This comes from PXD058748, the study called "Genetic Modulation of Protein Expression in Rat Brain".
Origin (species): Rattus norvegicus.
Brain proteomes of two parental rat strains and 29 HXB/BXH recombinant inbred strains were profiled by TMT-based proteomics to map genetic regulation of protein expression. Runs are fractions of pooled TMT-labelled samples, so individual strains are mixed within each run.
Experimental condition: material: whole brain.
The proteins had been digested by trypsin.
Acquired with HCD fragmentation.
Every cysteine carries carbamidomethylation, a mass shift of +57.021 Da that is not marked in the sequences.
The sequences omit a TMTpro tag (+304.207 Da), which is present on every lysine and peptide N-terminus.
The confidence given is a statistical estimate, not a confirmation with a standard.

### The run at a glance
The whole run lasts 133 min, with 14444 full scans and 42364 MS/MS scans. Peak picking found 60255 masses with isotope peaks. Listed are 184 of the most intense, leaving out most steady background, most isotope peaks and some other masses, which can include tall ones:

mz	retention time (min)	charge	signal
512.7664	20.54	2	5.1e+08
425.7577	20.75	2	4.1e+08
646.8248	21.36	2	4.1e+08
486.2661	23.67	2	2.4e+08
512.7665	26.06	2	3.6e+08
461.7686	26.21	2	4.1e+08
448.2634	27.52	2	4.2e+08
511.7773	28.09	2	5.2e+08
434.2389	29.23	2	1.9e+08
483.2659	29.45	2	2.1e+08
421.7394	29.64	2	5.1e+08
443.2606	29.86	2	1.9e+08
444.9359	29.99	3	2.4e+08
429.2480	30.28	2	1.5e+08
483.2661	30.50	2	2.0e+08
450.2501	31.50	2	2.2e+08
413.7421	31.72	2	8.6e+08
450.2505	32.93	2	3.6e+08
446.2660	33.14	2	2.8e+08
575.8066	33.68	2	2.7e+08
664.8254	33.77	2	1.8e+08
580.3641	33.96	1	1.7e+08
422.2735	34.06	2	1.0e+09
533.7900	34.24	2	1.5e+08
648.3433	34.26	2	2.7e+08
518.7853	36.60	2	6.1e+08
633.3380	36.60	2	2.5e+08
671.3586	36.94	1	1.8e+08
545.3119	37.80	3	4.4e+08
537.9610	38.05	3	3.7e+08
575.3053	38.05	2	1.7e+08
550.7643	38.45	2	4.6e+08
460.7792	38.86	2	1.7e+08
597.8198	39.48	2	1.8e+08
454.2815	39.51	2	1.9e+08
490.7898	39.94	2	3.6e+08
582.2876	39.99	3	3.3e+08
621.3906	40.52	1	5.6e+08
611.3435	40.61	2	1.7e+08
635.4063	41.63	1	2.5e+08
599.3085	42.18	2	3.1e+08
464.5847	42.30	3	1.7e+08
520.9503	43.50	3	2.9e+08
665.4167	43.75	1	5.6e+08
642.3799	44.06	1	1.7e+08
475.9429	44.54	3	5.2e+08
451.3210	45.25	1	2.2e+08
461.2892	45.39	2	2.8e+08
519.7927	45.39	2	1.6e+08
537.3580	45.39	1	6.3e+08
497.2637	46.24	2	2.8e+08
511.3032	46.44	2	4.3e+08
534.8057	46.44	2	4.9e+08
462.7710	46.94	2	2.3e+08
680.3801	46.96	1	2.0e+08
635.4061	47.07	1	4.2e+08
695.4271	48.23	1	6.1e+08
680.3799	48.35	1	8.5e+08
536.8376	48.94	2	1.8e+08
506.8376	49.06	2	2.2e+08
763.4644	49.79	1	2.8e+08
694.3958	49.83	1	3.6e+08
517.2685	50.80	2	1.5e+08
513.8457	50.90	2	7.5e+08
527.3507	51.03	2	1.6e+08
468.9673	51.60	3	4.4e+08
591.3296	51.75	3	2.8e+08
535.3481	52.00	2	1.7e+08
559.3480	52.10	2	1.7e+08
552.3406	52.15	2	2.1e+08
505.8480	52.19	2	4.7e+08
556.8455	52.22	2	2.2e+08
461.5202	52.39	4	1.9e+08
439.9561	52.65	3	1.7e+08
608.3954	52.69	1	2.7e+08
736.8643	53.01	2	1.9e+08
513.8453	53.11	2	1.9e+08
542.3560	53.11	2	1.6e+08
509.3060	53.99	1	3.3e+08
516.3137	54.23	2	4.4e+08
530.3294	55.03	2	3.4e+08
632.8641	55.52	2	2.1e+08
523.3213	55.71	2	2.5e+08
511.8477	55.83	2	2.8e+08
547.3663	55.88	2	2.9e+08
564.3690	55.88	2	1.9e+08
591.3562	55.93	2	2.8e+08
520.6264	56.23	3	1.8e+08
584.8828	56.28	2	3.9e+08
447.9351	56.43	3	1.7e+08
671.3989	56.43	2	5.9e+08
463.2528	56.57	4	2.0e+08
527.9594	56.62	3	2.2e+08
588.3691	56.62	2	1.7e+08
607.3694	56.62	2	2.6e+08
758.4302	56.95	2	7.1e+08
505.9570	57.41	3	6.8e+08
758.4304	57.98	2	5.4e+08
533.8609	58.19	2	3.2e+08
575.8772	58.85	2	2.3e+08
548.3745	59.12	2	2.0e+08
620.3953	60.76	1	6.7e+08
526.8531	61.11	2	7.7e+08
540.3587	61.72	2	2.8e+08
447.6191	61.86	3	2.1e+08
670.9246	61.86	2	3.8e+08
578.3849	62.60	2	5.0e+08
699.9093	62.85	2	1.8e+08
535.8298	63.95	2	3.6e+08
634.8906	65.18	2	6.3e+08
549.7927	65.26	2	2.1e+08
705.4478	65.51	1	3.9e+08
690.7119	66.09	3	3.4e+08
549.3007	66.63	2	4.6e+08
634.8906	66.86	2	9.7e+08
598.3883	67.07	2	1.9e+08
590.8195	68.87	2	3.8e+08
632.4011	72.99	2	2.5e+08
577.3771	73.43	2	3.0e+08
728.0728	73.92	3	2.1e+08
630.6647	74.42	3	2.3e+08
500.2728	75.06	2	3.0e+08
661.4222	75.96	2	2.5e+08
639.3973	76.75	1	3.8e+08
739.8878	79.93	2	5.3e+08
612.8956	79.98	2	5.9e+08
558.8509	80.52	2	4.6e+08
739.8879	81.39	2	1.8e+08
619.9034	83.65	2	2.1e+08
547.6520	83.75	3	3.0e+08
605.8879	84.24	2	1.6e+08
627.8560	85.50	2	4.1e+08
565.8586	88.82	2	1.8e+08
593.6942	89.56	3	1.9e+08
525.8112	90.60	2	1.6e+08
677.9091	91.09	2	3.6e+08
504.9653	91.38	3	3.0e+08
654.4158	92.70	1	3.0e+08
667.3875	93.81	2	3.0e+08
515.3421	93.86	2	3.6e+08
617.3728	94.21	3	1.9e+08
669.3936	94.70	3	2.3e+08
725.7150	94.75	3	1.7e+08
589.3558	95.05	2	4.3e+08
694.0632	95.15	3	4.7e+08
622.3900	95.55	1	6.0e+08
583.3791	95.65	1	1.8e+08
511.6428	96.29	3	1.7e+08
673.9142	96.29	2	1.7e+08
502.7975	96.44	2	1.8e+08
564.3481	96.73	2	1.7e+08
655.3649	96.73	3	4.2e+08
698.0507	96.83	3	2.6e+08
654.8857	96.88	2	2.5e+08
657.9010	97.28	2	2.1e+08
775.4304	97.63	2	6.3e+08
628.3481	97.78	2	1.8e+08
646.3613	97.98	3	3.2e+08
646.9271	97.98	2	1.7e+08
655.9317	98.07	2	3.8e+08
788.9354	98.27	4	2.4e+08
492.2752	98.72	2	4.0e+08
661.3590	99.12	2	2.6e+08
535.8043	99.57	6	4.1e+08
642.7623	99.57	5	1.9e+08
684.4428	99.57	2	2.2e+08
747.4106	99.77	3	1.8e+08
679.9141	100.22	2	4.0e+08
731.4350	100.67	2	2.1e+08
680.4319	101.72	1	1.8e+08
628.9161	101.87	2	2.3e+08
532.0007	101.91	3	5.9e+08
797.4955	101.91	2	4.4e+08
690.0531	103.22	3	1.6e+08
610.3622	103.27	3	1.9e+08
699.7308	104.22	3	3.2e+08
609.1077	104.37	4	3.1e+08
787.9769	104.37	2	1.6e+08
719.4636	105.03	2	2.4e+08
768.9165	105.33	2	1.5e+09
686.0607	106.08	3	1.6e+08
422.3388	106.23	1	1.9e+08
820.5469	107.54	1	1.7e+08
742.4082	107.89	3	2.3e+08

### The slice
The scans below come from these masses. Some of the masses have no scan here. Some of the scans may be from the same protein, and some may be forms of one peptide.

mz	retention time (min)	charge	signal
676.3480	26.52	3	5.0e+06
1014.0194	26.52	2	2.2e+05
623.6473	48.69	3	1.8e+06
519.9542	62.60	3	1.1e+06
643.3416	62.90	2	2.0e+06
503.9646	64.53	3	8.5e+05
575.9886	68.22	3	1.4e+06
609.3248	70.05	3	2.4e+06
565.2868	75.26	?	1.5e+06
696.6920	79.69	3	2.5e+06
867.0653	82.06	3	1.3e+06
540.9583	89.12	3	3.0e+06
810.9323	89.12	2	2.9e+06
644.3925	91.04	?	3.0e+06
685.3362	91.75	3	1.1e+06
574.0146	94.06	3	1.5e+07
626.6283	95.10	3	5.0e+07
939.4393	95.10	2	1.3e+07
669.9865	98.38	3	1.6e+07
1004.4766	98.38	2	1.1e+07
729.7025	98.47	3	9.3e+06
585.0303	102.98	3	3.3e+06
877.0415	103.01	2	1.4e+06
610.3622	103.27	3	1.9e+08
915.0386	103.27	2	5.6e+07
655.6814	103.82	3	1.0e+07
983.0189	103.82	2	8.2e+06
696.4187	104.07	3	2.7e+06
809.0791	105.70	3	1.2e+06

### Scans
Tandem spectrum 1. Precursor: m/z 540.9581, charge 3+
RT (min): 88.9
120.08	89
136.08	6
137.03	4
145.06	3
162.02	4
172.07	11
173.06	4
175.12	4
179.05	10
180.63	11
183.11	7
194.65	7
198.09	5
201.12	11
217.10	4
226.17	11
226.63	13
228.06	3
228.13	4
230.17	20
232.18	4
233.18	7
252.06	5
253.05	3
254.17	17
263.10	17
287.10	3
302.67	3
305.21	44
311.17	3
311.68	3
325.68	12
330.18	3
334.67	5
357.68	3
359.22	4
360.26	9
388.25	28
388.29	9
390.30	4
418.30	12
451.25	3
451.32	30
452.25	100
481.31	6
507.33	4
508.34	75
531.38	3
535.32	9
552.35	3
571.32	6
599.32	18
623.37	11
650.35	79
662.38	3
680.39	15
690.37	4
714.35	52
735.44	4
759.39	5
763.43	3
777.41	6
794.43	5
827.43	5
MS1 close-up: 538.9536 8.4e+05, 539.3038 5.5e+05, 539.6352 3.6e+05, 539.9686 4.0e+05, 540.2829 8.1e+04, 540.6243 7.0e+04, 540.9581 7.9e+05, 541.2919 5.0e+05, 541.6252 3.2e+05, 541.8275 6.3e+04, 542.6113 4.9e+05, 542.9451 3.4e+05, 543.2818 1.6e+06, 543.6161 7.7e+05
Ions assigned: 120.08 (imm F), 145.06 (int. GD-CO), 172.07 (int. NG), 173.06 (int. GD), 226.17 (y1++), 228.13 (int. LN), 263.10 (int. FD), 287.10 (int. NGD), 305.21 (tag ion), 451.32 (y1), 452.25 (b1), 508.34 (y2), 535.32 (b2-CH4SO), 571.32 (a2), 599.32 (b2), 623.37 (y3), 650.35 (b3-CH4SO), 662.38 (y4-H2O), 680.39 (y4), 714.35 (b3), 763.43 (b4-CH4SO), 777.41 (y5-NH3), 794.43 (y5), 827.43 (b4)
Call: M(+15.99)FDLNGDGK
P(correct): 0.99
Source protein: Calretinin (Calb2, P47728)

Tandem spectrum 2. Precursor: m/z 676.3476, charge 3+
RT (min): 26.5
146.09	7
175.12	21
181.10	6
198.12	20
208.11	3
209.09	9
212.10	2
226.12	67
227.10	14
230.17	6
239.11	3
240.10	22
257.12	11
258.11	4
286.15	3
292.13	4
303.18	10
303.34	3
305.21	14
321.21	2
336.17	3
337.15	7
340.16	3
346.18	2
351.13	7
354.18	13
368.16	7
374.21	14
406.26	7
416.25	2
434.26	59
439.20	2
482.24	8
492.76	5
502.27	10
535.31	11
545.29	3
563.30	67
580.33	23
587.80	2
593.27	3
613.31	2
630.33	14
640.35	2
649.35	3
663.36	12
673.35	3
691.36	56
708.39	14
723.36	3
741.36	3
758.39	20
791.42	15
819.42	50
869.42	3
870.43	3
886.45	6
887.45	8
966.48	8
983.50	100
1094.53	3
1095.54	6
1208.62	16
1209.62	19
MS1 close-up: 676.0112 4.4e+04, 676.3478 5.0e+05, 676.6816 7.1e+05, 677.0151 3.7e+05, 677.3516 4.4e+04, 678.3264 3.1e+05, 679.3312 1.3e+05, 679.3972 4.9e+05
Ions assigned: 175.12 (y1), 198.12 (int. QP-CO), 226.12 (int. QP), 240.10 (int. EQ-H2O), 257.12 (int. QQ), 258.11 (int. EQ), 286.15 (y2-NH3), 303.18 (y2), 305.21 (tag ion), 354.18 (int. QQP), 374.21 (y3), 406.26 (a1), 434.26 (b1), 482.24 (int. QQPQ), 502.27 (y4), 535.31 (a2), 545.29 (b2-H2O), 563.30 (b2), 613.31 (y5-NH3), 630.33 (y5), 663.36 (a3), 673.35 (b3-H2O), 691.36 (b3), 741.36 (y6-NH3), 758.39 (y6), 791.42 (a4), 819.42 (b4), 869.42 (y7-NH3), 870.43 (y7-NH3 13C), 886.45 (y7), 966.48 (y8-NH3), 983.50 (y8), 1094.53 (y9-NH3), 1208.62 (y10), 1209.62 (y10 13C)
Call: EEQQPQPQQQQAQR
P(correct): 0.99
Source protein: RAD21 homolog (S. pombe) (Rad21, A0A8I6ANZ0)

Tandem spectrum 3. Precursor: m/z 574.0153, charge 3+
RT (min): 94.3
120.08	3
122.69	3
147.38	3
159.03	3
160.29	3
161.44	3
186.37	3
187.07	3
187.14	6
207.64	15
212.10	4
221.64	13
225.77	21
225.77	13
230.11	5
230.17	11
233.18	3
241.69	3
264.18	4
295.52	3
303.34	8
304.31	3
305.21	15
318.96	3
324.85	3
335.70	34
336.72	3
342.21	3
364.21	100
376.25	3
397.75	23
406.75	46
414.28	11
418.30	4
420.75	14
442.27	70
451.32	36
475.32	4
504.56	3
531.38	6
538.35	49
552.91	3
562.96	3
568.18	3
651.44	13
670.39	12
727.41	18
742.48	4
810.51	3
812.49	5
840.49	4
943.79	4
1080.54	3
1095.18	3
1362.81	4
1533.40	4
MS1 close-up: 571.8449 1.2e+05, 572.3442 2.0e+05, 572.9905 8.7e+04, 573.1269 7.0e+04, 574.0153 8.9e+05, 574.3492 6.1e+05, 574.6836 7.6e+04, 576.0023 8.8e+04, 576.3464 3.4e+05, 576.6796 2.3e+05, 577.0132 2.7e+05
Ions assigned: 212.10 (int. AGT-H2O), 221.64 (b1++), 230.11 (int. AGT), 305.21 (tag ion), 335.70 (b3++), 364.21 (b4++), 414.28 (a1), 420.75 (b5++), 442.27 (b1), 451.32 (y1), 538.35 (y2), 651.44 (y3), 670.39 (b3), 727.41 (b4), 812.49 (a5), 840.49 (b5)
Call: HIDGLAGTLSK
P(correct): 0.99
Source protein: Poly [ADP-ribose] polymerase (Parp14, F1LZ05)

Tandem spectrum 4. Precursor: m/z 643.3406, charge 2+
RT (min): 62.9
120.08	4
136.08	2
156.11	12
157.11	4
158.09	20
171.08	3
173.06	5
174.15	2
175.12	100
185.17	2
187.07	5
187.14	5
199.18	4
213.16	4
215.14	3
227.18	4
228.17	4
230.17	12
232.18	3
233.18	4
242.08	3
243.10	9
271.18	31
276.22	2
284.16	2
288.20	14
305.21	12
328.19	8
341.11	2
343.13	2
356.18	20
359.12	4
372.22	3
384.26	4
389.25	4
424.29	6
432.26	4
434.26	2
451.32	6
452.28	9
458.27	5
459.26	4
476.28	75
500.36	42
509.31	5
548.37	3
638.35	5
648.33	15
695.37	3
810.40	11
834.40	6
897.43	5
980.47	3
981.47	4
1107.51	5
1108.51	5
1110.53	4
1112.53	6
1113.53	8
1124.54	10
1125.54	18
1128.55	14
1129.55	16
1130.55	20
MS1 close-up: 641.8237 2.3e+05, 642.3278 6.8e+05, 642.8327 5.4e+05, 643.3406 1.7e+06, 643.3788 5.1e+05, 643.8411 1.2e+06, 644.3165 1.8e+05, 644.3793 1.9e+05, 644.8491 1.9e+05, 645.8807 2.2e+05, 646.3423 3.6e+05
Ions assigned: 120.08 (imm F), 157.11 (y1-H2O), 158.09 (y1-NH3), 173.06 (int. GD), 175.12 (y1), 187.07 (int. GE), 187.14 (int. TI-CO), 215.14 (int. TI), 271.18 (y2-NH3), 288.20 (y2), 305.21 (tag ion), 359.12 (int. GEGD), 372.22 (y3-NH3), 389.25 (y3), 424.29 (a1), 452.28 (b1), 458.27 (y4-H2O), 459.26 (y4-NH3), 476.28 (y4), 509.31 (b2), 638.35 (b3), 648.33 (y6), 695.37 (b4), 810.40 (b5), 834.40 (y8), 897.43 (b6), 980.47 (b7-H2O)
Call: FGEGDSTIR
P(correct): 0.99
Source protein: MAM domain-containing glycosylphosphatidylinositol anchor protein 2 (Mdga2, P60756)

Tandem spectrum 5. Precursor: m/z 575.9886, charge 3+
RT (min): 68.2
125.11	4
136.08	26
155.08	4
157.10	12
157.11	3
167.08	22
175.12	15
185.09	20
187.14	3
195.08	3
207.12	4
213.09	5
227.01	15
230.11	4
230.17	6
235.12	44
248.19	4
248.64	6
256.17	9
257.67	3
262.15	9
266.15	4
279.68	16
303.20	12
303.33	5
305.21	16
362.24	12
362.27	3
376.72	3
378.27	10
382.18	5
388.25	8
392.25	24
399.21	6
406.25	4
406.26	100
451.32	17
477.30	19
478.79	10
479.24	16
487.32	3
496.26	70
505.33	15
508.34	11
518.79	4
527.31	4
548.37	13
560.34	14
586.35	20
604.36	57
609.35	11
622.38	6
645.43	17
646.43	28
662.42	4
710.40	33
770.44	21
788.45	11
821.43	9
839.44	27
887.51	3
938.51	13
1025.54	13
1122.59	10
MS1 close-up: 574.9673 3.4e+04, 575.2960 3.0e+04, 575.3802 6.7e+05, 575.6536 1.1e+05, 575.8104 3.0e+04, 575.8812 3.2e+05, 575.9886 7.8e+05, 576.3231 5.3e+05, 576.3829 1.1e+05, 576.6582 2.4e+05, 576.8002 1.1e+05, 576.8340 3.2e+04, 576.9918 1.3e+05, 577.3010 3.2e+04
Ions assigned: 157.10 (int. PS-CO), 157.11 (y1-H2O), 167.08 (int. PS-H2O), 175.12 (y1), 185.09 (int. PS), 207.12 (int. PH-CO), 235.12 (int. PH), 248.64 (y4++), 262.15 (y2), 305.21 (tag ion), 378.27 (a1), 382.18 (y3-NH3), 399.21 (y3), 406.26 (b1), 479.24 (y4-NH3), 496.26 (y4), 586.35 (b3-H2O), 604.36 (b3), 609.35 (y5), 710.40 (y6), 770.44 (b5-H2O), 788.45 (b5), 821.43 (y7-H2O), 839.44 (y7), 887.51 (b6), 938.51 (y8), 1025.54 (y9), 1122.59 (y10)
Call: TPTPSVETLPHSR
P(correct): 0.99
Source protein: Calmodulin-regulated spectrin-associated protein 1 (Camsap1, D3Z8E6)

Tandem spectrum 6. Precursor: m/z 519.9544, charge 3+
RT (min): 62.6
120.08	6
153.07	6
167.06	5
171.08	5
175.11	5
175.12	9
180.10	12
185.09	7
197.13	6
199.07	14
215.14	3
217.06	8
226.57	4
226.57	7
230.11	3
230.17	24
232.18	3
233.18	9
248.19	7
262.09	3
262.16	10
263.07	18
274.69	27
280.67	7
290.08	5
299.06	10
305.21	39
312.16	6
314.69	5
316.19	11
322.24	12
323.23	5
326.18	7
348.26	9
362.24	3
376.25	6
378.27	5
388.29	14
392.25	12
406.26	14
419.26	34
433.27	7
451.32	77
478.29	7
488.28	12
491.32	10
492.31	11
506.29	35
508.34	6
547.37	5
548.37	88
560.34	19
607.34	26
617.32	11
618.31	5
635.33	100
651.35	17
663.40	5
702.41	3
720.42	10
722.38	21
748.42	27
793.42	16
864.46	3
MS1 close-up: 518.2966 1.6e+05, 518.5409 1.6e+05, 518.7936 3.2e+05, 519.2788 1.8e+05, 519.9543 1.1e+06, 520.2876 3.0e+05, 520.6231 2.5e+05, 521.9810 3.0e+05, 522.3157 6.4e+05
Ions assigned: 263.07 (int. M(+15.99)D), 274.69 (y2++), 305.21 (tag ion), 419.26 (b1), 451.32 (y1), 478.29 (a2), 488.28 (b2-H2O), 506.29 (b2), 548.37 (y2), 607.34 (a3), 617.32 (b3-H2O), 618.31 (b3-NH3), 635.33 (b3), 663.40 (y3), 720.42 (a4), 748.42 (b4)
Call: NSELM(+15.99)DPK
P(correct): 0.99
Source protein: Golgi apparatus protein 1 (Glg1, Q62638)

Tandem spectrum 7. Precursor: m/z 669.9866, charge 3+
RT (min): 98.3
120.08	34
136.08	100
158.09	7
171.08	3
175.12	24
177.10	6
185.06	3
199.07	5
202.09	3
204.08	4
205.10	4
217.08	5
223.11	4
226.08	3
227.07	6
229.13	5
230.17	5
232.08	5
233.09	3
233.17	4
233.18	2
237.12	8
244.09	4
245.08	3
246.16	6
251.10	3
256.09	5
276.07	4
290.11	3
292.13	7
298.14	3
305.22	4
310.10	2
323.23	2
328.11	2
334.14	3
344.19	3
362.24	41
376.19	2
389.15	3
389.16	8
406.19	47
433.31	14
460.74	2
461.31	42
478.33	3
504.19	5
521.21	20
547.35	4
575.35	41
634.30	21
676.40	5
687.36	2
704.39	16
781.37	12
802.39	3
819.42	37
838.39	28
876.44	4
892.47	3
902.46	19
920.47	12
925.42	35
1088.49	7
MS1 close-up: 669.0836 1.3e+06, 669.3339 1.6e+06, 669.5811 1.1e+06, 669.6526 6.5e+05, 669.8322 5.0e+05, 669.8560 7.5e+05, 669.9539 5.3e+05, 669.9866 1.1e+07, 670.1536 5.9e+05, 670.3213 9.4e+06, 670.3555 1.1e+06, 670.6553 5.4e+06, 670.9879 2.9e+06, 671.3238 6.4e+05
Ions assigned: 120.08 (imm F), 136.08 (imm Y), 158.09 (y1-NH3), 175.12 (y1), 177.10 (int. GF-CO), 199.07 (int. DT-H2O), 204.08 (int. CA-CO), 205.10 (int. GF), 217.08 (int. DT), 223.11 (int. YS-CO), 226.08 (int. NE-H2O), 227.07 (int. ED-H2O), 229.13 (y2-NH3), 232.08 (int. CA), 233.09 (int. YS-H2O), 244.09 (int. NE), 245.08 (int. ED), 246.16 (y2), 251.10 (int. YS), 276.07 (int. DC), 292.13 (int. SGF), 305.22 (tag ion), 362.24 (b1), 376.19 (int. FLD), 389.15 (int. LDC), 389.16 (y3-NH3), 406.19 (y3), 433.31 (a2), 461.31 (b2), 504.19 (y4-NH3), 521.21 (y4), 547.35 (a3), 575.35 (b3), 634.30 (y5), 676.40 (a4), 687.36 (b4-NH3), 704.39 (b4), 781.37 (y6), 802.39 (b5-NH3), 819.42 (b5), 838.39 (y7), 892.47 (a6), 902.46 (b6-H2O), 920.47 (b6), 925.42 (y8), 1088.49 (y9)
Call: GVNEDTYSGFLDCAR
P(correct): 0.99
Source protein: Mitochondrial glutamate carrier 1 (Slc25a22, A0A0G2K5L2)

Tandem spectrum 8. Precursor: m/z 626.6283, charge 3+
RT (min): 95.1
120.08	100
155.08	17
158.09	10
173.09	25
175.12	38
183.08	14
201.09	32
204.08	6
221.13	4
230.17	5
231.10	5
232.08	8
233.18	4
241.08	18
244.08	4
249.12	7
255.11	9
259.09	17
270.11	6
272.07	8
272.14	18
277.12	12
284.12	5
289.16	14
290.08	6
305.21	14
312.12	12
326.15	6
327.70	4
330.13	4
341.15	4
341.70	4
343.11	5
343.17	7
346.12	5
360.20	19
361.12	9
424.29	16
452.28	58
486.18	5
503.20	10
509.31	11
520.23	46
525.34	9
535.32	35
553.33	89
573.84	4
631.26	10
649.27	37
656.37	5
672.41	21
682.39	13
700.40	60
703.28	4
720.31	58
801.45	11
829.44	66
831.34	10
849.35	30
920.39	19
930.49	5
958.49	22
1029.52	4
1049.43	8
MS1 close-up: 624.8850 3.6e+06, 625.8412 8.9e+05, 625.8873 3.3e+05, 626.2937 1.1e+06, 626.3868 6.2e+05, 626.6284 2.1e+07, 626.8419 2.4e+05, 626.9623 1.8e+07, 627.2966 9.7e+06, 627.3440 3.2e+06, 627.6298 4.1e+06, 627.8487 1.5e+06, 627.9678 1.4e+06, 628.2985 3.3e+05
Ions assigned: 120.08 (imm F), 158.09 (y1-NH3), 173.09 (int. EA-CO), 175.12 (y1), 183.08 (int. EA-H2O), 201.09 (int. EA), 204.08 (int. CA-CO), 221.13 (int. TF-CO), 231.10 (int. EE-CO), 232.08 (int. CA), 241.08 (int. EE-H2O), 249.12 (int. TF), 259.09 (int. EE), 272.07 (int. EC-H2O), 272.14 (y2-NH3), 277.12 (int. FE), 289.16 (y2), 290.08 (int. EC), 305.21 (tag ion), 312.12 (int. EEA-H2O), 330.13 (int. EEA), 343.11 (int. AEC-H2O), 343.17 (y3-NH3), 346.12 (int. CAN), 360.20 (y3), 361.12 (int. AEC), 424.29 (a1), 452.28 (b1), 503.20 (y4-NH3), 520.23 (y4), 525.34 (a2), 535.32 (b2-H2O), 553.33 (b2), 631.26 (y5-H2O), 649.27 (y5), 672.41 (a3), 682.39 (b3-H2O), 700.40 (b3), 703.28 (y6-NH3), 720.31 (y6), 801.45 (a4), 829.44 (b4), 831.34 (y7-H2O), 849.35 (y7), 920.39 (y8), 930.49 (a5), 958.49 (b5), 1029.52 (b6), 1049.43 (y9)
Call: FTFEEAEAECANR
P(correct): 0.99
Source protein: Versican core protein (Fragments) (Vcan, Q9ERB4)

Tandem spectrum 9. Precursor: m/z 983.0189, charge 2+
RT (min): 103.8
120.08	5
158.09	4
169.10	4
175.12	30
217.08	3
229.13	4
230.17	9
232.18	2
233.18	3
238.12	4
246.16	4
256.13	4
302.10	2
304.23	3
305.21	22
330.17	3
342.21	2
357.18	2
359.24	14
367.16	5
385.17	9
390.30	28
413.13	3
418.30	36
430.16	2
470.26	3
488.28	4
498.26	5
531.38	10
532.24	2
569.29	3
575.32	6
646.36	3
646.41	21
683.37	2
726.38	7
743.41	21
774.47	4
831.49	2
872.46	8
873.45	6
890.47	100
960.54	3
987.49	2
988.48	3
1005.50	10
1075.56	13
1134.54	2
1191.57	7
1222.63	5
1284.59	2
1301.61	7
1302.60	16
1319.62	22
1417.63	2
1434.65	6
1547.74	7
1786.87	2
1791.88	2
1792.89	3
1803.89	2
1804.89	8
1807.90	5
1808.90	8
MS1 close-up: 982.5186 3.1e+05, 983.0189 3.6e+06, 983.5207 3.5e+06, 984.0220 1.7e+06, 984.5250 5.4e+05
Ions assigned: 120.08 (imm F), 158.09 (y1-NH3), 169.10 (int. PA), 175.12 (y1), 217.08 (int. SE), 229.13 (y2-NH3), 238.12 (int. PAS-H2O), 246.16 (y2), 256.13 (int. PAS), 302.10 (int. GED), 305.21 (tag ion), 330.17 (int. SEL), 342.21 (y3-NH3), 357.18 (int. LDQ), 359.24 (y3), 385.17 (int. PASE), 390.30 (a1), 418.30 (b1), 430.16 (int. DQGE), 488.28 (y4), 498.26 (int. PASEL), 531.38 (b2), 569.29 (int. PASELA), 575.32 (y5), 646.36 (y6), 646.41 (b3), 726.38 (y7-NH3), 743.41 (y7), 774.47 (b4), 831.49 (b5), 872.46 (y8-H2O), 873.45 (y8-NH3), 890.47 (y8), 960.54 (b6), 987.49 (y9-H2O), 988.48 (y9-NH3), 1005.50 (y9), 1075.56 (b7), 1134.54 (y10), 1191.57 (y11), 1222.63 (b8), 1301.61 (y12-H2O), 1302.60 (y12-NH3), 1319.62 (y12), 1417.63 (y13-NH3), 1434.65 (y13), 1547.74 (y14)
Call: ILDQGEDFPASELAR
P(correct): 0.99
Source protein: Endoplasmic reticulum resident protein 29 (Erp29, P52555)

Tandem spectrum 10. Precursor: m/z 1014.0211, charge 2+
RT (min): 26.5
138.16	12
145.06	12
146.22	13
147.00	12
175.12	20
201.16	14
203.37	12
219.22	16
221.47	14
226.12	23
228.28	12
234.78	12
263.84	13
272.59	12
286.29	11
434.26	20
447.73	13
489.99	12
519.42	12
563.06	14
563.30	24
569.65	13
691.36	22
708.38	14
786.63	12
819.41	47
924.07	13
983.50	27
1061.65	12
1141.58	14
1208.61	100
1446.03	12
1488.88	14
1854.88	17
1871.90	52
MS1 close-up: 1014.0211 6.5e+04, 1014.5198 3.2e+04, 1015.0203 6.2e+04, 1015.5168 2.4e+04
The same neutral mass as scan 2, at another charge and at about the same time. Shared peaks include scan 2's b1, b2, b3, b4, y1, y8 and y10.
Ions assigned: 175.12 (y1), 226.12 (int. QP), 434.26 (b1), 563.30 (b2), 691.36 (b3), 819.41 (b4), 983.50 (y8), 1141.58 (b7), 1208.61 (y10)
Call: EEQQPQPQQQQAQR
P(correct): 0.99
Source protein: RAD21 homolog (S. pombe) (Rad21, A0A8I6ANZ0)

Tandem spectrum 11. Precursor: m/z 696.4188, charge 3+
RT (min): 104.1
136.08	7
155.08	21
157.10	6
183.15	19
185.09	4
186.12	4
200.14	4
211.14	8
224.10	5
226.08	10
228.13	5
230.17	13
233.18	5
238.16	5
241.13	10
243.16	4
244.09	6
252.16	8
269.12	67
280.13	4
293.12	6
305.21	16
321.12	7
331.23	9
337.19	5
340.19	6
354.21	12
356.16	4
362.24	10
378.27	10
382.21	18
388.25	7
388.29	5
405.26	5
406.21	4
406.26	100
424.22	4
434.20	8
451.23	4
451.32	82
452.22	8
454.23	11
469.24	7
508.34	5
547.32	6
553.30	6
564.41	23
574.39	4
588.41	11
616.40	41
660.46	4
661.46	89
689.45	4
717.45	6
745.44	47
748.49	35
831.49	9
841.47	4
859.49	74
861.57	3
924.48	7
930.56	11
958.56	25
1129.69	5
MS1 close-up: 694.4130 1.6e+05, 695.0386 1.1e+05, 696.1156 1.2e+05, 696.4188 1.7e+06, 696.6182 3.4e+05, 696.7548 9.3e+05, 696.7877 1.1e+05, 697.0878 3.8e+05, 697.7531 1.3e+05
Ions assigned: 155.08 (int. PG), 157.10 (int. SP-CO), 183.15 (int. PL-CO), 185.09 (int. SP), 200.14 (int. NL-CO), 211.14 (int. PL), 226.08 (int. EN-H2O), 228.13 (int. NL), 244.09 (int. EN), 269.12 (int. PGN), 305.21 (tag ion), 331.23 (y3++), 340.19 (int. PLE), 378.27 (a1), 382.21 (int. PGNL), 406.26 (b1), 451.32 (y1), 454.23 (int. PLEN), 469.24 (int. PGNLS), 553.30 (int. PLENV), 564.41 (y2), 588.41 (a3), 616.40 (b3), 661.46 (y3), 717.45 (a4), 745.44 (b4), 748.49 (y4), 831.49 (a5), 841.47 (b5-H2O), 859.49 (b5), 861.57 (y5), 930.56 (a6), 958.56 (b6), 1129.69 (y8)
Call: TPLENVPGNLSPIK
P(correct): 0.99
Source protein: Neurobeachin (Nbea, A0A8I6AP41)

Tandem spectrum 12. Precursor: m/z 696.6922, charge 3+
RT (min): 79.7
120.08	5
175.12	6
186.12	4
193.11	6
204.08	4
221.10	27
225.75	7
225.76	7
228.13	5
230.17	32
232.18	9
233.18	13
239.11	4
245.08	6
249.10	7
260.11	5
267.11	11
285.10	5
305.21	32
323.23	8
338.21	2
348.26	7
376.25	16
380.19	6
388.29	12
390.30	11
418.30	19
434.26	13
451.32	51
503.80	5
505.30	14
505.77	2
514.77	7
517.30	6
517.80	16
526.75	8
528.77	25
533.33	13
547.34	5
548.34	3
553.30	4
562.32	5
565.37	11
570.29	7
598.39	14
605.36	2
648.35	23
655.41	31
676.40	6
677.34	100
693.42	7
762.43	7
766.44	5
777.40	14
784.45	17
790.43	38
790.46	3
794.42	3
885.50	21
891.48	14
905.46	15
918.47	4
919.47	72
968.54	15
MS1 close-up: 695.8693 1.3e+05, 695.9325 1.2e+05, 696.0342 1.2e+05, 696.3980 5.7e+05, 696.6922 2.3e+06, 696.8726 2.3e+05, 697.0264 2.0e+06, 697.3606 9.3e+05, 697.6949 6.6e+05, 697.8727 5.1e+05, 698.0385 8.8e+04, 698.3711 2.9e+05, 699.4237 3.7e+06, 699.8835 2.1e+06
Ions assigned: 120.08 (imm F), 239.11 (int. EH-CO), 249.10 (int. EH-H2O), 267.11 (int. EH), 285.10 (int. HM(+15.99)), 305.21 (tag ion), 348.26 (a1), 376.25 (b1), 380.19 (int. IEH), 451.32 (y1), 505.30 (b2), 528.77 (b7++), 562.32 (b3), 598.39 (y2), 655.41 (y3), 677.34 (b4), 762.43 (a5), 766.44 (y4-H2O), 784.45 (y4), 790.43 (b5), 885.50 (y5), 891.48 (a6), 919.47 (b6), 968.54 (y6-CH4SO)
Call: AEGDIEHM(+15.99)TEGFK
P(correct): 0.99
Source protein: Ataxin-10 (Atxn10, Q9ER24)

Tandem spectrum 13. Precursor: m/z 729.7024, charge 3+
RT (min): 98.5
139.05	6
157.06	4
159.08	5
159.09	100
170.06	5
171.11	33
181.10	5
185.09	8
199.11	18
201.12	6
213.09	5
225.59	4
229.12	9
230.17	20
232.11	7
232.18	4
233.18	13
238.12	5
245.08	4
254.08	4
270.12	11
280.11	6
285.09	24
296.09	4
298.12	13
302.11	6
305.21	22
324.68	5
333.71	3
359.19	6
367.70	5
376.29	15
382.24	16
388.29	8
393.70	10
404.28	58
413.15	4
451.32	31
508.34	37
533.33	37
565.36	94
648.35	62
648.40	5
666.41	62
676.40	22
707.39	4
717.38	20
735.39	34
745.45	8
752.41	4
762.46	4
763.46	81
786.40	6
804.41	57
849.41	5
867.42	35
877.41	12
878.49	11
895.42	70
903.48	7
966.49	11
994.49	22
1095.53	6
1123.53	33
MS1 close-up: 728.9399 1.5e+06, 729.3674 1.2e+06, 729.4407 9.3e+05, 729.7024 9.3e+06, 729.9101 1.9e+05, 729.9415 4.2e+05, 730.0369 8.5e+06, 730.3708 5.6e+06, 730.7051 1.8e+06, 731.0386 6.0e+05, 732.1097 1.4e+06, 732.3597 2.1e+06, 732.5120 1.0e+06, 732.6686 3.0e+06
Ions assigned: 159.08 (int. TG), 159.09 (imm W), 171.11 (int. PT-CO), 181.10 (int. PT-H2O), 185.09 (int. DP-CO), 199.11 (int. PT), 201.12 (int. VE-CO), 213.09 (int. DP), 229.12 (int. VE), 245.08 (int. ED), 302.11 (int. WD), 305.21 (tag ion), 333.71 (y4++), 376.29 (a1), 382.24 (y5++), 404.28 (b1), 451.32 (y1), 508.34 (y2), 533.33 (b2), 565.36 (y3), 648.35 (b3), 648.40 (y4-H2O), 666.41 (y4), 707.39 (a4), 717.38 (b4-H2O), 735.39 (b4), 745.45 (y5-H2O), 763.46 (y5), 867.42 (a5), 877.41 (b5-H2O), 878.49 (y6), 895.42 (b5), 966.49 (a6), 994.49 (b6), 1095.53 (a7), 1123.53 (b7)
Call: VEDSCVEWDPTGGK
P(correct): 0.99
Source protein: Fibronectin type III and SPRY domain containing 1-like (Fsd1l, A0A0G2JZ60)

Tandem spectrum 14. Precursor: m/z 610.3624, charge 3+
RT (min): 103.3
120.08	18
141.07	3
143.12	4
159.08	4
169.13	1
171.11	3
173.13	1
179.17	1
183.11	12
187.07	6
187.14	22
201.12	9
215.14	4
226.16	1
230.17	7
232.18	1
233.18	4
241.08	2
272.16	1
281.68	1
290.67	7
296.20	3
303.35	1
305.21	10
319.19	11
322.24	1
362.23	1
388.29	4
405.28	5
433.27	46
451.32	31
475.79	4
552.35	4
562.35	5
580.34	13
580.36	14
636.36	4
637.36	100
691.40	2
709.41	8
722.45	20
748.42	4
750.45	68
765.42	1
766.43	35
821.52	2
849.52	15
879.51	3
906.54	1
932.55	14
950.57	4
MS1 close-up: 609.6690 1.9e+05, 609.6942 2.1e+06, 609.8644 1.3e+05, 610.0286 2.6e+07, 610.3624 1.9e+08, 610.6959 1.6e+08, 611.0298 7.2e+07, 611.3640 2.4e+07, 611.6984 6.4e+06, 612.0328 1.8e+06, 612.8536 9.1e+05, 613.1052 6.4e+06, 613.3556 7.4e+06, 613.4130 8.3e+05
Ions assigned: 120.08 (imm F), 143.12 (int. GI-CO), 159.08 (int. GE-CO), 171.11 (int. GI), 173.13 (int. VT-CO), 183.11 (int. VT-H2O), 187.07 (int. GE), 187.14 (int. TI-CO), 201.12 (int. VT), 215.14 (int. TI), 226.16 (y1++), 272.16 (int. TIG), 281.68 (y2-H2O++), 305.21 (tag ion), 405.28 (a1), 433.27 (b1), 451.32 (y1), 552.35 (a2), 562.35 (y2-H2O), 580.34 (b2), 580.36 (y2), 637.36 (b3), 691.40 (y3-H2O), 709.41 (y3), 722.45 (a4), 748.42 (y4-H2O), 750.45 (b4), 766.43 (y4), 821.52 (a5), 849.52 (b5), 879.51 (y5), 932.55 (b6-H2O), 950.57 (b6)
Call: QFGIVTIGEEK
P(correct): 0.99
Source protein: Neuronal membrane glycoprotein M6-a (Gpm6a, Q812E9)

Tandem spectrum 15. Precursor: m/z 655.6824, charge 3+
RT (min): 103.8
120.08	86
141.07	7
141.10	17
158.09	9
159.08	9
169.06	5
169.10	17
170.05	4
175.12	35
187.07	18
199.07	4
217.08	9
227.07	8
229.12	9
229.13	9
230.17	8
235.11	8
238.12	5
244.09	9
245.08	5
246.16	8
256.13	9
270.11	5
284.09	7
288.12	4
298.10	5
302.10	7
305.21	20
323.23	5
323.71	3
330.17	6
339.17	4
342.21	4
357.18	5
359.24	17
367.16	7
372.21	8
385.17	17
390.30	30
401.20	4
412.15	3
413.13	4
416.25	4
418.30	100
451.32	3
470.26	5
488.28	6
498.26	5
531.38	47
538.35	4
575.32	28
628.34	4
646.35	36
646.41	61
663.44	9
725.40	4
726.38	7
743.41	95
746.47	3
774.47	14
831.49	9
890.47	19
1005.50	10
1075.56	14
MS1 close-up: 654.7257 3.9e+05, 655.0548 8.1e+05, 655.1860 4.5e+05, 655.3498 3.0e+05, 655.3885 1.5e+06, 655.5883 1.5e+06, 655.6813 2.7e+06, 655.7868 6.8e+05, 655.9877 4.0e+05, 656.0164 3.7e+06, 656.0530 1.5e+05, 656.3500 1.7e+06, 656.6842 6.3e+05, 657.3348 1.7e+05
Same neutral mass as scan 9, at another charge and at about the same time. Shared peaks include that scan's y2, y3, y4, y5, y6, y7, y8 and y9.
Ions assigned: 120.08 (imm F), 141.07 (int. AS-H2O), 141.10 (int. PA-CO), 158.09 (y1-NH3), 159.08 (int. AS), 169.06 (int. GE-H2O), 169.10 (int. PA), 175.12 (y1), 187.07 (int. GE), 199.07 (int. SE-H2O), 217.08 (int. SE), 227.07 (int. ED-H2O), 229.12 (int. LD), 229.13 (y2-NH3), 238.12 (int. PAS-H2O), 244.09 (int. DQ), 245.08 (int. ED), 246.16 (y2), 256.13 (int. PAS), 270.11 (int. ASE-H2O), 284.09 (int. GED-H2O), 288.12 (int. ASE), 302.10 (int. GED), 305.21 (tag ion), 330.17 (int. SEL), 342.21 (y3-NH3), 357.18 (int. LDQ), 359.24 (y3), 372.21 (y7++), 385.17 (int. PASE), 390.30 (a1), 401.20 (int. ASEL), 418.30 (b1), 488.28 (y4), 498.26 (int. PASEL), 531.38 (b2), 575.32 (y5), 628.34 (y6-H2O), 646.35 (y6), 646.41 (b3), 725.40 (y7-H2O), 726.38 (y7-NH3), 743.41 (y7), 746.47 (a4), 774.47 (b4), 831.49 (b5), 890.47 (y8), 1005.50 (y9), 1075.56 (b7)
Call: ILDQGEDFPASELAR
P(correct): 0.99
Source protein: Endoplasmic reticulum resident protein 29 (Erp29, P52555)

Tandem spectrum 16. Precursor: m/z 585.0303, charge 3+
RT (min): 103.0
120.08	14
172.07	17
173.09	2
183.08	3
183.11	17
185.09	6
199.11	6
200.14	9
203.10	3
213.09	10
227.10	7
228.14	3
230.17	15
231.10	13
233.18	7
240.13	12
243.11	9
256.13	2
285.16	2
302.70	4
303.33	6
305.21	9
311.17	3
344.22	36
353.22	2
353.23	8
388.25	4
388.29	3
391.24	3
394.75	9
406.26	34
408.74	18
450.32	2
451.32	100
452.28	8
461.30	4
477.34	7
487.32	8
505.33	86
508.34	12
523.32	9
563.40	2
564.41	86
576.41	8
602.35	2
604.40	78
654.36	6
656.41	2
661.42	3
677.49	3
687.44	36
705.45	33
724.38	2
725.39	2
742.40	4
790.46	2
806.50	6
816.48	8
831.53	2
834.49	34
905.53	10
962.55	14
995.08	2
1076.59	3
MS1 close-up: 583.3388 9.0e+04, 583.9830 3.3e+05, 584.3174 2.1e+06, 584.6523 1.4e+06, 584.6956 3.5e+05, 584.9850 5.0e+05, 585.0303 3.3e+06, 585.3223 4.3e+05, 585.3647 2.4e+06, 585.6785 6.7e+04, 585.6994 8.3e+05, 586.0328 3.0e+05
Ions assigned: 172.07 (int. GN), 200.14 (int. NL-CO), 203.10 (int. TE-CO), 213.09 (int. TE-H2O), 228.14 (int. NL), 231.10 (int. TE), 243.11 (int. AGN), 285.16 (int. GNL), 305.21 (tag ion), 406.26 (b1), 451.32 (y1), 477.34 (a2), 487.32 (b2-H2O), 505.33 (b2), 564.41 (y2), 576.41 (a3), 604.40 (b3), 677.49 (y3), 687.44 (b4-H2O), 705.45 (b4), 806.50 (a5), 816.48 (b5-H2O), 831.53 (y5-NH3), 834.49 (b5), 905.53 (b6), 962.55 (b7), 1076.59 (b8)
Call: TVVTEAGNLLK
P(correct): 0.99
Source protein: Prosaposin (Psap, P10960)

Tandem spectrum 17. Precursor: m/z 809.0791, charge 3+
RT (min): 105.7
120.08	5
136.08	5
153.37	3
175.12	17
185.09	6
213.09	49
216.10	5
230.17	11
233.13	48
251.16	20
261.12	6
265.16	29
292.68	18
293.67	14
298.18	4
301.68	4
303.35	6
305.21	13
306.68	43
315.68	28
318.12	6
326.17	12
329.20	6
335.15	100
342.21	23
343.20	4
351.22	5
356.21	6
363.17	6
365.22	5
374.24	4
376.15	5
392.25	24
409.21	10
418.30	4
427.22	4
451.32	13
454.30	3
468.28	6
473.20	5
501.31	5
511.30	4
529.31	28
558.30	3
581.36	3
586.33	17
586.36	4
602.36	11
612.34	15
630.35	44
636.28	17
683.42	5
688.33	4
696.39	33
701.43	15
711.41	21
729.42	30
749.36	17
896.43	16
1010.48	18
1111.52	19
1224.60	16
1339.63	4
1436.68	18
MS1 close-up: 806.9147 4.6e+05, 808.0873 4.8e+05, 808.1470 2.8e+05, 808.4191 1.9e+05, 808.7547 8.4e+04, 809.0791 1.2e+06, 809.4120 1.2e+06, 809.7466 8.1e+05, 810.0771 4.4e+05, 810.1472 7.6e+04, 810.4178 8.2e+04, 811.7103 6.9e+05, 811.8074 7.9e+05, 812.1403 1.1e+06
Ions assigned: 120.08 (imm F), 136.08 (imm Y), 175.12 (y1), 185.09 (int. PD-CO), 213.09 (int. PD), 216.10 (int. TN), 233.13 (int. PY-CO), 261.12 (int. PY), 265.16 (b2++), 298.18 (int. TVP), 305.21 (tag ion), 306.68 (b3-H2O++), 315.68 (b3++), 318.12 (y2-NH3), 326.17 (int. PDI), 335.15 (y2), 356.21 (b4-H2O++), 363.17 (int. TNF), 365.22 (b4++), 376.15 (int. YPD), 392.25 (b1), 427.22 (int. PDIT), 473.20 (int. PYPD), 501.31 (a2), 511.30 (b2-H2O), 529.31 (b2), 602.36 (a3), 612.34 (b3-H2O), 630.35 (b3), 636.28 (y5), 688.33 (int. PDITNF), 701.43 (a4), 711.41 (b4-H2O), 729.42 (b4), 749.36 (y6), 896.43 (y7), 1010.48 (y8), 1111.52 (y9), 1224.60 (y10), 1339.63 (y11), 1436.68 (y12)
Call: SHTVPYPDITNFLSVDCR
P(correct): 0.99
Source protein: ARFGEF family member 3 (Arfgef3, A0A8I5ZMK5)

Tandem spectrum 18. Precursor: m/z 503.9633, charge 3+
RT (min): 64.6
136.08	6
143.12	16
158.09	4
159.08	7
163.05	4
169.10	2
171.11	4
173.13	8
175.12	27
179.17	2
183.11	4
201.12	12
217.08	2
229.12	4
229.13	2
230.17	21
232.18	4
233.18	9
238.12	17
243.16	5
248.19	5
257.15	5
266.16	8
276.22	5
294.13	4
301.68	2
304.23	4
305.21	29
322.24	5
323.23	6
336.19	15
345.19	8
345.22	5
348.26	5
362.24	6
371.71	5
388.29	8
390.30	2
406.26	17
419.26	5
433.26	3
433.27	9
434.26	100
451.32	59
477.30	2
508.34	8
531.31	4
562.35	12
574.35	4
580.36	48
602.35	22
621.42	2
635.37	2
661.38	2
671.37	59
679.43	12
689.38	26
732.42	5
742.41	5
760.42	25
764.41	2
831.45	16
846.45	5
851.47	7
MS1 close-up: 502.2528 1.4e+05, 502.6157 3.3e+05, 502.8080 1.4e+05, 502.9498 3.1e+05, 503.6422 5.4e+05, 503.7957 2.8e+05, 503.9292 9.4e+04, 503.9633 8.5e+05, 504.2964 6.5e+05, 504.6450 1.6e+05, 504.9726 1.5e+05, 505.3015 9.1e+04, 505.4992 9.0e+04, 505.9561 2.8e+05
Ions assigned: 143.12 (int. AV-CO), 159.08 (int. AS), 169.10 (int. PA), 171.11 (int. AV), 201.12 (int. VE-CO), 229.12 (int. VE), 305.21 (tag ion), 406.26 (a1), 434.26 (b1), 451.32 (y1), 531.31 (b2), 562.35 (y2-H2O), 574.35 (a3), 580.36 (y2), 602.35 (b3), 661.38 (a4), 671.37 (b4-H2O), 679.43 (y3), 689.38 (b4), 732.42 (a5), 742.41 (b5-H2O), 760.42 (b5), 831.45 (b6)
Call: EPASAAVEK
P(correct): 0.99
Source protein: Cullin-9 (Cul9, A0A0G2K652)

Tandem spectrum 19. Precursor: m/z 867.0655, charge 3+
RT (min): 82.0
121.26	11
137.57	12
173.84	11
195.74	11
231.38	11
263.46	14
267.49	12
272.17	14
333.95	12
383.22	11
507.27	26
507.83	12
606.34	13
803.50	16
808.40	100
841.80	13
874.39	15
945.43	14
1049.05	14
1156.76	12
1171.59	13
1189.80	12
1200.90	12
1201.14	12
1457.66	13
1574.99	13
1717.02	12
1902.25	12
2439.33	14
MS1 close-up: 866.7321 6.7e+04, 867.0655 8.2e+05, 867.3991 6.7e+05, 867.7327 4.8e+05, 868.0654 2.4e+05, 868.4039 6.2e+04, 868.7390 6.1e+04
Ions assigned: 272.17 (y2), 507.27 (b2), 606.34 (b3), 808.40 (b5), 874.39 (y7), 945.43 (y8)
Call: SDVSDIGSDNCSLADEEQTPR
P(correct): 0.90
Source protein: ARFGEF family member 3 (Arfgef3, A0A8I5ZMK5)

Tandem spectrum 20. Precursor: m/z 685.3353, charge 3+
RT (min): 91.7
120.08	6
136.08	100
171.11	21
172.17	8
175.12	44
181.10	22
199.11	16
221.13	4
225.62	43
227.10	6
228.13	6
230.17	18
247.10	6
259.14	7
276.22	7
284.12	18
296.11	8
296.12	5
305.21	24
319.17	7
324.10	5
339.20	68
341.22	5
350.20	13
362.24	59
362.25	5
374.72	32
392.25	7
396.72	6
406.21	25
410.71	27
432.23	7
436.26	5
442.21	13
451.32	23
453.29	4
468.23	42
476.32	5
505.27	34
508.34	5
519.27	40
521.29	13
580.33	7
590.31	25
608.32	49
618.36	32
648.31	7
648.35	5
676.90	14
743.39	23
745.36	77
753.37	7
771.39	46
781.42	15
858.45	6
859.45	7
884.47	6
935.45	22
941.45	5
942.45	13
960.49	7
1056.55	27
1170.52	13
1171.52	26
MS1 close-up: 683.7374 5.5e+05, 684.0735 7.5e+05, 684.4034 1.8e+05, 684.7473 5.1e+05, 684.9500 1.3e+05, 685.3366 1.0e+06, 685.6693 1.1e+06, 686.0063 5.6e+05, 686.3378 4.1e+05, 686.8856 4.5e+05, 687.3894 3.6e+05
Ions assigned: 136.08 (imm Y), 175.12 (y1), 228.13 (int. IGG), 305.21 (tag ion), 319.17 (y3), 392.25 (b1), 406.21 (y4), 505.27 (y5), 521.29 (b2), 580.33 (a3), 590.31 (b3-H2O), 608.32 (b3), 618.36 (y6), 743.39 (a4), 753.37 (b4-H2O), 771.39 (b4), 781.42 (y7), 884.47 (b5), 941.45 (y8), 1170.52 (y11)
Call: SESYIGGDCYIVSGSR
P(correct): 0.99
Source protein: Neurobeachin (Nbea, A0A8I6AP41)

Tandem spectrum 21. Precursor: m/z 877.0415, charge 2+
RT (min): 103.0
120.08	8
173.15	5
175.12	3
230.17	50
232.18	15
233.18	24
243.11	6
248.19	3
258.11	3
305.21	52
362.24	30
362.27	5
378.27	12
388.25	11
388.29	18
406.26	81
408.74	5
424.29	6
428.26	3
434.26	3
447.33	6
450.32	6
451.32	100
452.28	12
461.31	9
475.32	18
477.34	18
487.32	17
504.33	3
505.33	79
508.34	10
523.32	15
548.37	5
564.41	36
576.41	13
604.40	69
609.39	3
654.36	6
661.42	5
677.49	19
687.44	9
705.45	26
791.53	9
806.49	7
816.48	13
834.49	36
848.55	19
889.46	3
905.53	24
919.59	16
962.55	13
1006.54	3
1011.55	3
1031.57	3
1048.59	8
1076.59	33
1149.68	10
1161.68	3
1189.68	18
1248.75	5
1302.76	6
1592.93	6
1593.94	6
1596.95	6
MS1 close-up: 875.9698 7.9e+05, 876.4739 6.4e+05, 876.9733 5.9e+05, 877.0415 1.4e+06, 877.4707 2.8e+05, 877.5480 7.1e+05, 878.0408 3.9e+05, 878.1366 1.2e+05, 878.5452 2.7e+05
The same neutral mass as scan 16, at another charge and at about the same time. Recurring here: that scan's b4, b5, b6, b7, b8, y1, y2 and y3.
Ions assigned: 243.11 (int. AGN), 258.11 (int. EAG), 305.21 (tag ion), 378.27 (a1), 406.26 (b1), 451.32 (y1), 477.34 (a2), 487.32 (b2-H2O), 505.33 (b2), 564.41 (y2), 576.41 (a3), 604.40 (b3), 677.49 (y3), 687.44 (b4-H2O), 705.45 (b4), 791.53 (y4), 806.49 (a5), 816.48 (b5-H2O), 834.49 (b5), 848.55 (y5), 905.53 (b6), 919.59 (y6), 962.55 (b7), 1048.59 (a8), 1076.59 (b8), 1149.68 (y8), 1161.68 (a9), 1189.68 (b9), 1248.75 (y9), 1302.76 (b10)
Call: TVVTEAGNLLK
P(correct): 0.99
Source protein: Prosaposin (Psap, P10960)

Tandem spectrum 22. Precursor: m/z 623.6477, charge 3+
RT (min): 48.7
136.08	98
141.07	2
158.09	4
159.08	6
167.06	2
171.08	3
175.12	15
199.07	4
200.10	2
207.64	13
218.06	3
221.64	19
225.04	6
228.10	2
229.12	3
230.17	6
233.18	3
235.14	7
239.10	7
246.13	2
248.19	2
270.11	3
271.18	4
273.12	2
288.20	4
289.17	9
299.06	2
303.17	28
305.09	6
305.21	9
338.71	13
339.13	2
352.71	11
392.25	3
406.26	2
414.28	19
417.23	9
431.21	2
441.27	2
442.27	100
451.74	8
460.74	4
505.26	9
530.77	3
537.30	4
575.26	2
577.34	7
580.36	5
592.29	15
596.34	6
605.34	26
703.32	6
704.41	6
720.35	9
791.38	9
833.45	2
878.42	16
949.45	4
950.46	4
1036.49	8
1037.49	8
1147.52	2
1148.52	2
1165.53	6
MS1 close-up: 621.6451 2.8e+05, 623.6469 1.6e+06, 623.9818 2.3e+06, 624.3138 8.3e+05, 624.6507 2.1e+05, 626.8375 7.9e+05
Ions assigned: 136.08 (imm Y), 141.07 (int. SA-H2O), 158.09 (y1-NH3), 159.08 (int. SA), 175.12 (y1), 200.10 (int. AQ), 218.06 (int. GC), 221.64 (b1++), 229.12 (int. VE), 271.18 (y2-NH3), 273.12 (int. QSG), 288.20 (y2), 303.17 (b2++), 305.09 (int. SGC), 305.21 (tag ion), 352.71 (b3++), 414.28 (a1), 417.23 (b4++), 431.21 (y3-NH3), 442.27 (b1), 451.74 (b5-H2O++), 460.74 (b5++), 505.26 (y4), 530.77 (b7-H2O++), 575.26 (y5-NH3), 577.34 (a2), 592.29 (y5), 605.34 (b2), 703.32 (y6-NH3), 704.41 (b3), 720.35 (y6), 791.38 (y7), 833.45 (b4), 878.42 (y8), 949.45 (y9), 950.46 (y9 13C), 1036.49 (y10), 1037.49 (y10 13C), 1147.52 (y11-H2O), 1148.52 (y11-H2O 13C), 1165.53 (y11)
Call: HYVESASAQSGCLR
P(correct): 0.99
Source protein: N-terminal EF-hand calcium-binding protein 1 (Necab1, Q9ESB5)

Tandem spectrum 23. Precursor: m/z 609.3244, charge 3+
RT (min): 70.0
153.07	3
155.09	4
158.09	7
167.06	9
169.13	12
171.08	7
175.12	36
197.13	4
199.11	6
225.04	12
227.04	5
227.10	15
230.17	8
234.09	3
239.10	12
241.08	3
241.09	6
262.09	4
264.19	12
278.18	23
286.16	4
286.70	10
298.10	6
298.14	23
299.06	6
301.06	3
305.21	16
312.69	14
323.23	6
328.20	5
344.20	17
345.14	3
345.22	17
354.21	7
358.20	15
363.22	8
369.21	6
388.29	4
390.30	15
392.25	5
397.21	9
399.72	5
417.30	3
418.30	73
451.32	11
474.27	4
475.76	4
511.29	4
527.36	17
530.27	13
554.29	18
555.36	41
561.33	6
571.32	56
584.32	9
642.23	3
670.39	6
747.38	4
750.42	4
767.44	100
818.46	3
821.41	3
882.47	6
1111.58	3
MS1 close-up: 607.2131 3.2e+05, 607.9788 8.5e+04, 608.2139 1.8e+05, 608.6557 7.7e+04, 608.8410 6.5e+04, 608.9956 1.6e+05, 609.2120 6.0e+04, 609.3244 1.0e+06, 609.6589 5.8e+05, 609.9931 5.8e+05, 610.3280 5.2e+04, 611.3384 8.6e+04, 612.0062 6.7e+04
Ions assigned: 158.09 (y1-NH3), 169.13 (int. PV-CO), 175.12 (y1), 197.13 (int. PV), 199.11 (int. PE-CO), 227.10 (int. PE), 234.09 (int. CT-CO), 262.09 (int. CT), 278.18 (b2++), 286.16 (y5++), 298.10 (int. HC), 298.14 (int. PEA), 305.21 (tag ion), 328.20 (y3-NH3), 345.14 (int. TQD), 345.22 (y3), 358.20 (b3++), 390.30 (a1), 397.21 (int. VPEA), 399.72 (b4-H2O++), 418.30 (b1), 474.27 (y4), 527.36 (a2), 530.27 (b6++), 554.29 (y5-NH3), 555.36 (b2), 571.32 (y5), 670.39 (y6), 750.42 (y7-NH3), 767.44 (y7), 882.47 (y8), 1111.58 (y10)
Call: LHCTQDPVPEAVR
P(correct): 0.99
Source protein: COMM domain containing 7 (Commd7, A0ABK0LV51)

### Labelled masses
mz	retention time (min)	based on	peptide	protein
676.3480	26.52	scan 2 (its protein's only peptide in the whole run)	EEQQPQPQQQQAQR	Rad21 (rests on one peptide)
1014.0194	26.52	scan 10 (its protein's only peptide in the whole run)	EEQQPQPQQQQAQR	Rad21 (rests on one peptide)
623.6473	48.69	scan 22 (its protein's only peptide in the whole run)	HYVESASAQSGCLR	Necab1 (rests on one peptide)
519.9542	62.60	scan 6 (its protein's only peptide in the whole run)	NSELM(+15.99)DPK	Glg1 (rests on one peptide)
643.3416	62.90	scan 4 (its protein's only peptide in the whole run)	FGEGDSTIR	Mdga2 (rests on one peptide)
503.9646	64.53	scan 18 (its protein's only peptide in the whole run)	EPASAAVEK	Cul9 (rests on one peptide)
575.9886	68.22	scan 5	TPTPSVETLPHSR	Camsap1
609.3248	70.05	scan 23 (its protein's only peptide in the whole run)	LHCTQDPVPEAVR	Commd7 (rests on one peptide)
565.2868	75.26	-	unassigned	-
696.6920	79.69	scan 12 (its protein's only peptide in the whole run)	AEGDIEHM(+15.99)TEGFK	Atxn10 (rests on one peptide)
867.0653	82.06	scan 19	SDVSDIGSDNCSLADEEQTPR	Arfgef3
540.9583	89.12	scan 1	M(+15.99)FDLNGDGK	Calb2
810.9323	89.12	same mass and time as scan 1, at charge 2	M(+15.99)FDLNGDGK	Calb2
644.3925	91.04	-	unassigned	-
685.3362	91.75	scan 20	SESYIGGDCYIVSGSR	Nbea
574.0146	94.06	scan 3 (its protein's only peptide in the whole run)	HIDGLAGTLSK	Parp14 (rests on one peptide)
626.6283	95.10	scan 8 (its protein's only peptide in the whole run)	FTFEEAEAECANR	Vcan (rests on one peptide)
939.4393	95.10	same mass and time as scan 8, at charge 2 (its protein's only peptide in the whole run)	FTFEEAEAECANR	Vcan (rests on one peptide)
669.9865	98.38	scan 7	GVNEDTYSGFLDCAR	Slc25a22
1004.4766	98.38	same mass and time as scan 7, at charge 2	GVNEDTYSGFLDCAR	Slc25a22
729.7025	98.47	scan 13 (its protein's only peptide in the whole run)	VEDSCVEWDPTGGK	Fsd1l (rests on one peptide)
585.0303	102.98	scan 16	TVVTEAGNLLK	Psap
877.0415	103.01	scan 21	TVVTEAGNLLK	Psap
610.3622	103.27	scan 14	QFGIVTIGEEK	Gpm6a
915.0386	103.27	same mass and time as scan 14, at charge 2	QFGIVTIGEEK	Gpm6a
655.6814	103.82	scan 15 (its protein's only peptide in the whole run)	ILDQGEDFPASELAR	Erp29 (rests on one peptide)
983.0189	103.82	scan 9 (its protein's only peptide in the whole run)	ILDQGEDFPASELAR	Erp29 (rests on one peptide)
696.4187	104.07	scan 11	TPLENVPGNLSPIK	Nbea
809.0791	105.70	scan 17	SHTVPYPDITNFLSVDCR	Arfgef3

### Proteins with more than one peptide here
- Scans 11 and 20: 2 peptides of Neurobeachin (Nbea, A0A8I6AP41). These scans cover residues 1508-1521 and 2739-2754 of its 2956 residues.
- Scans 17 and 19: 2 peptides of ARFGEF family member 3 (Arfgef3, A0A8I5ZMK5). These scans cover residues 562-579 and 621-641 of its 2171 residues.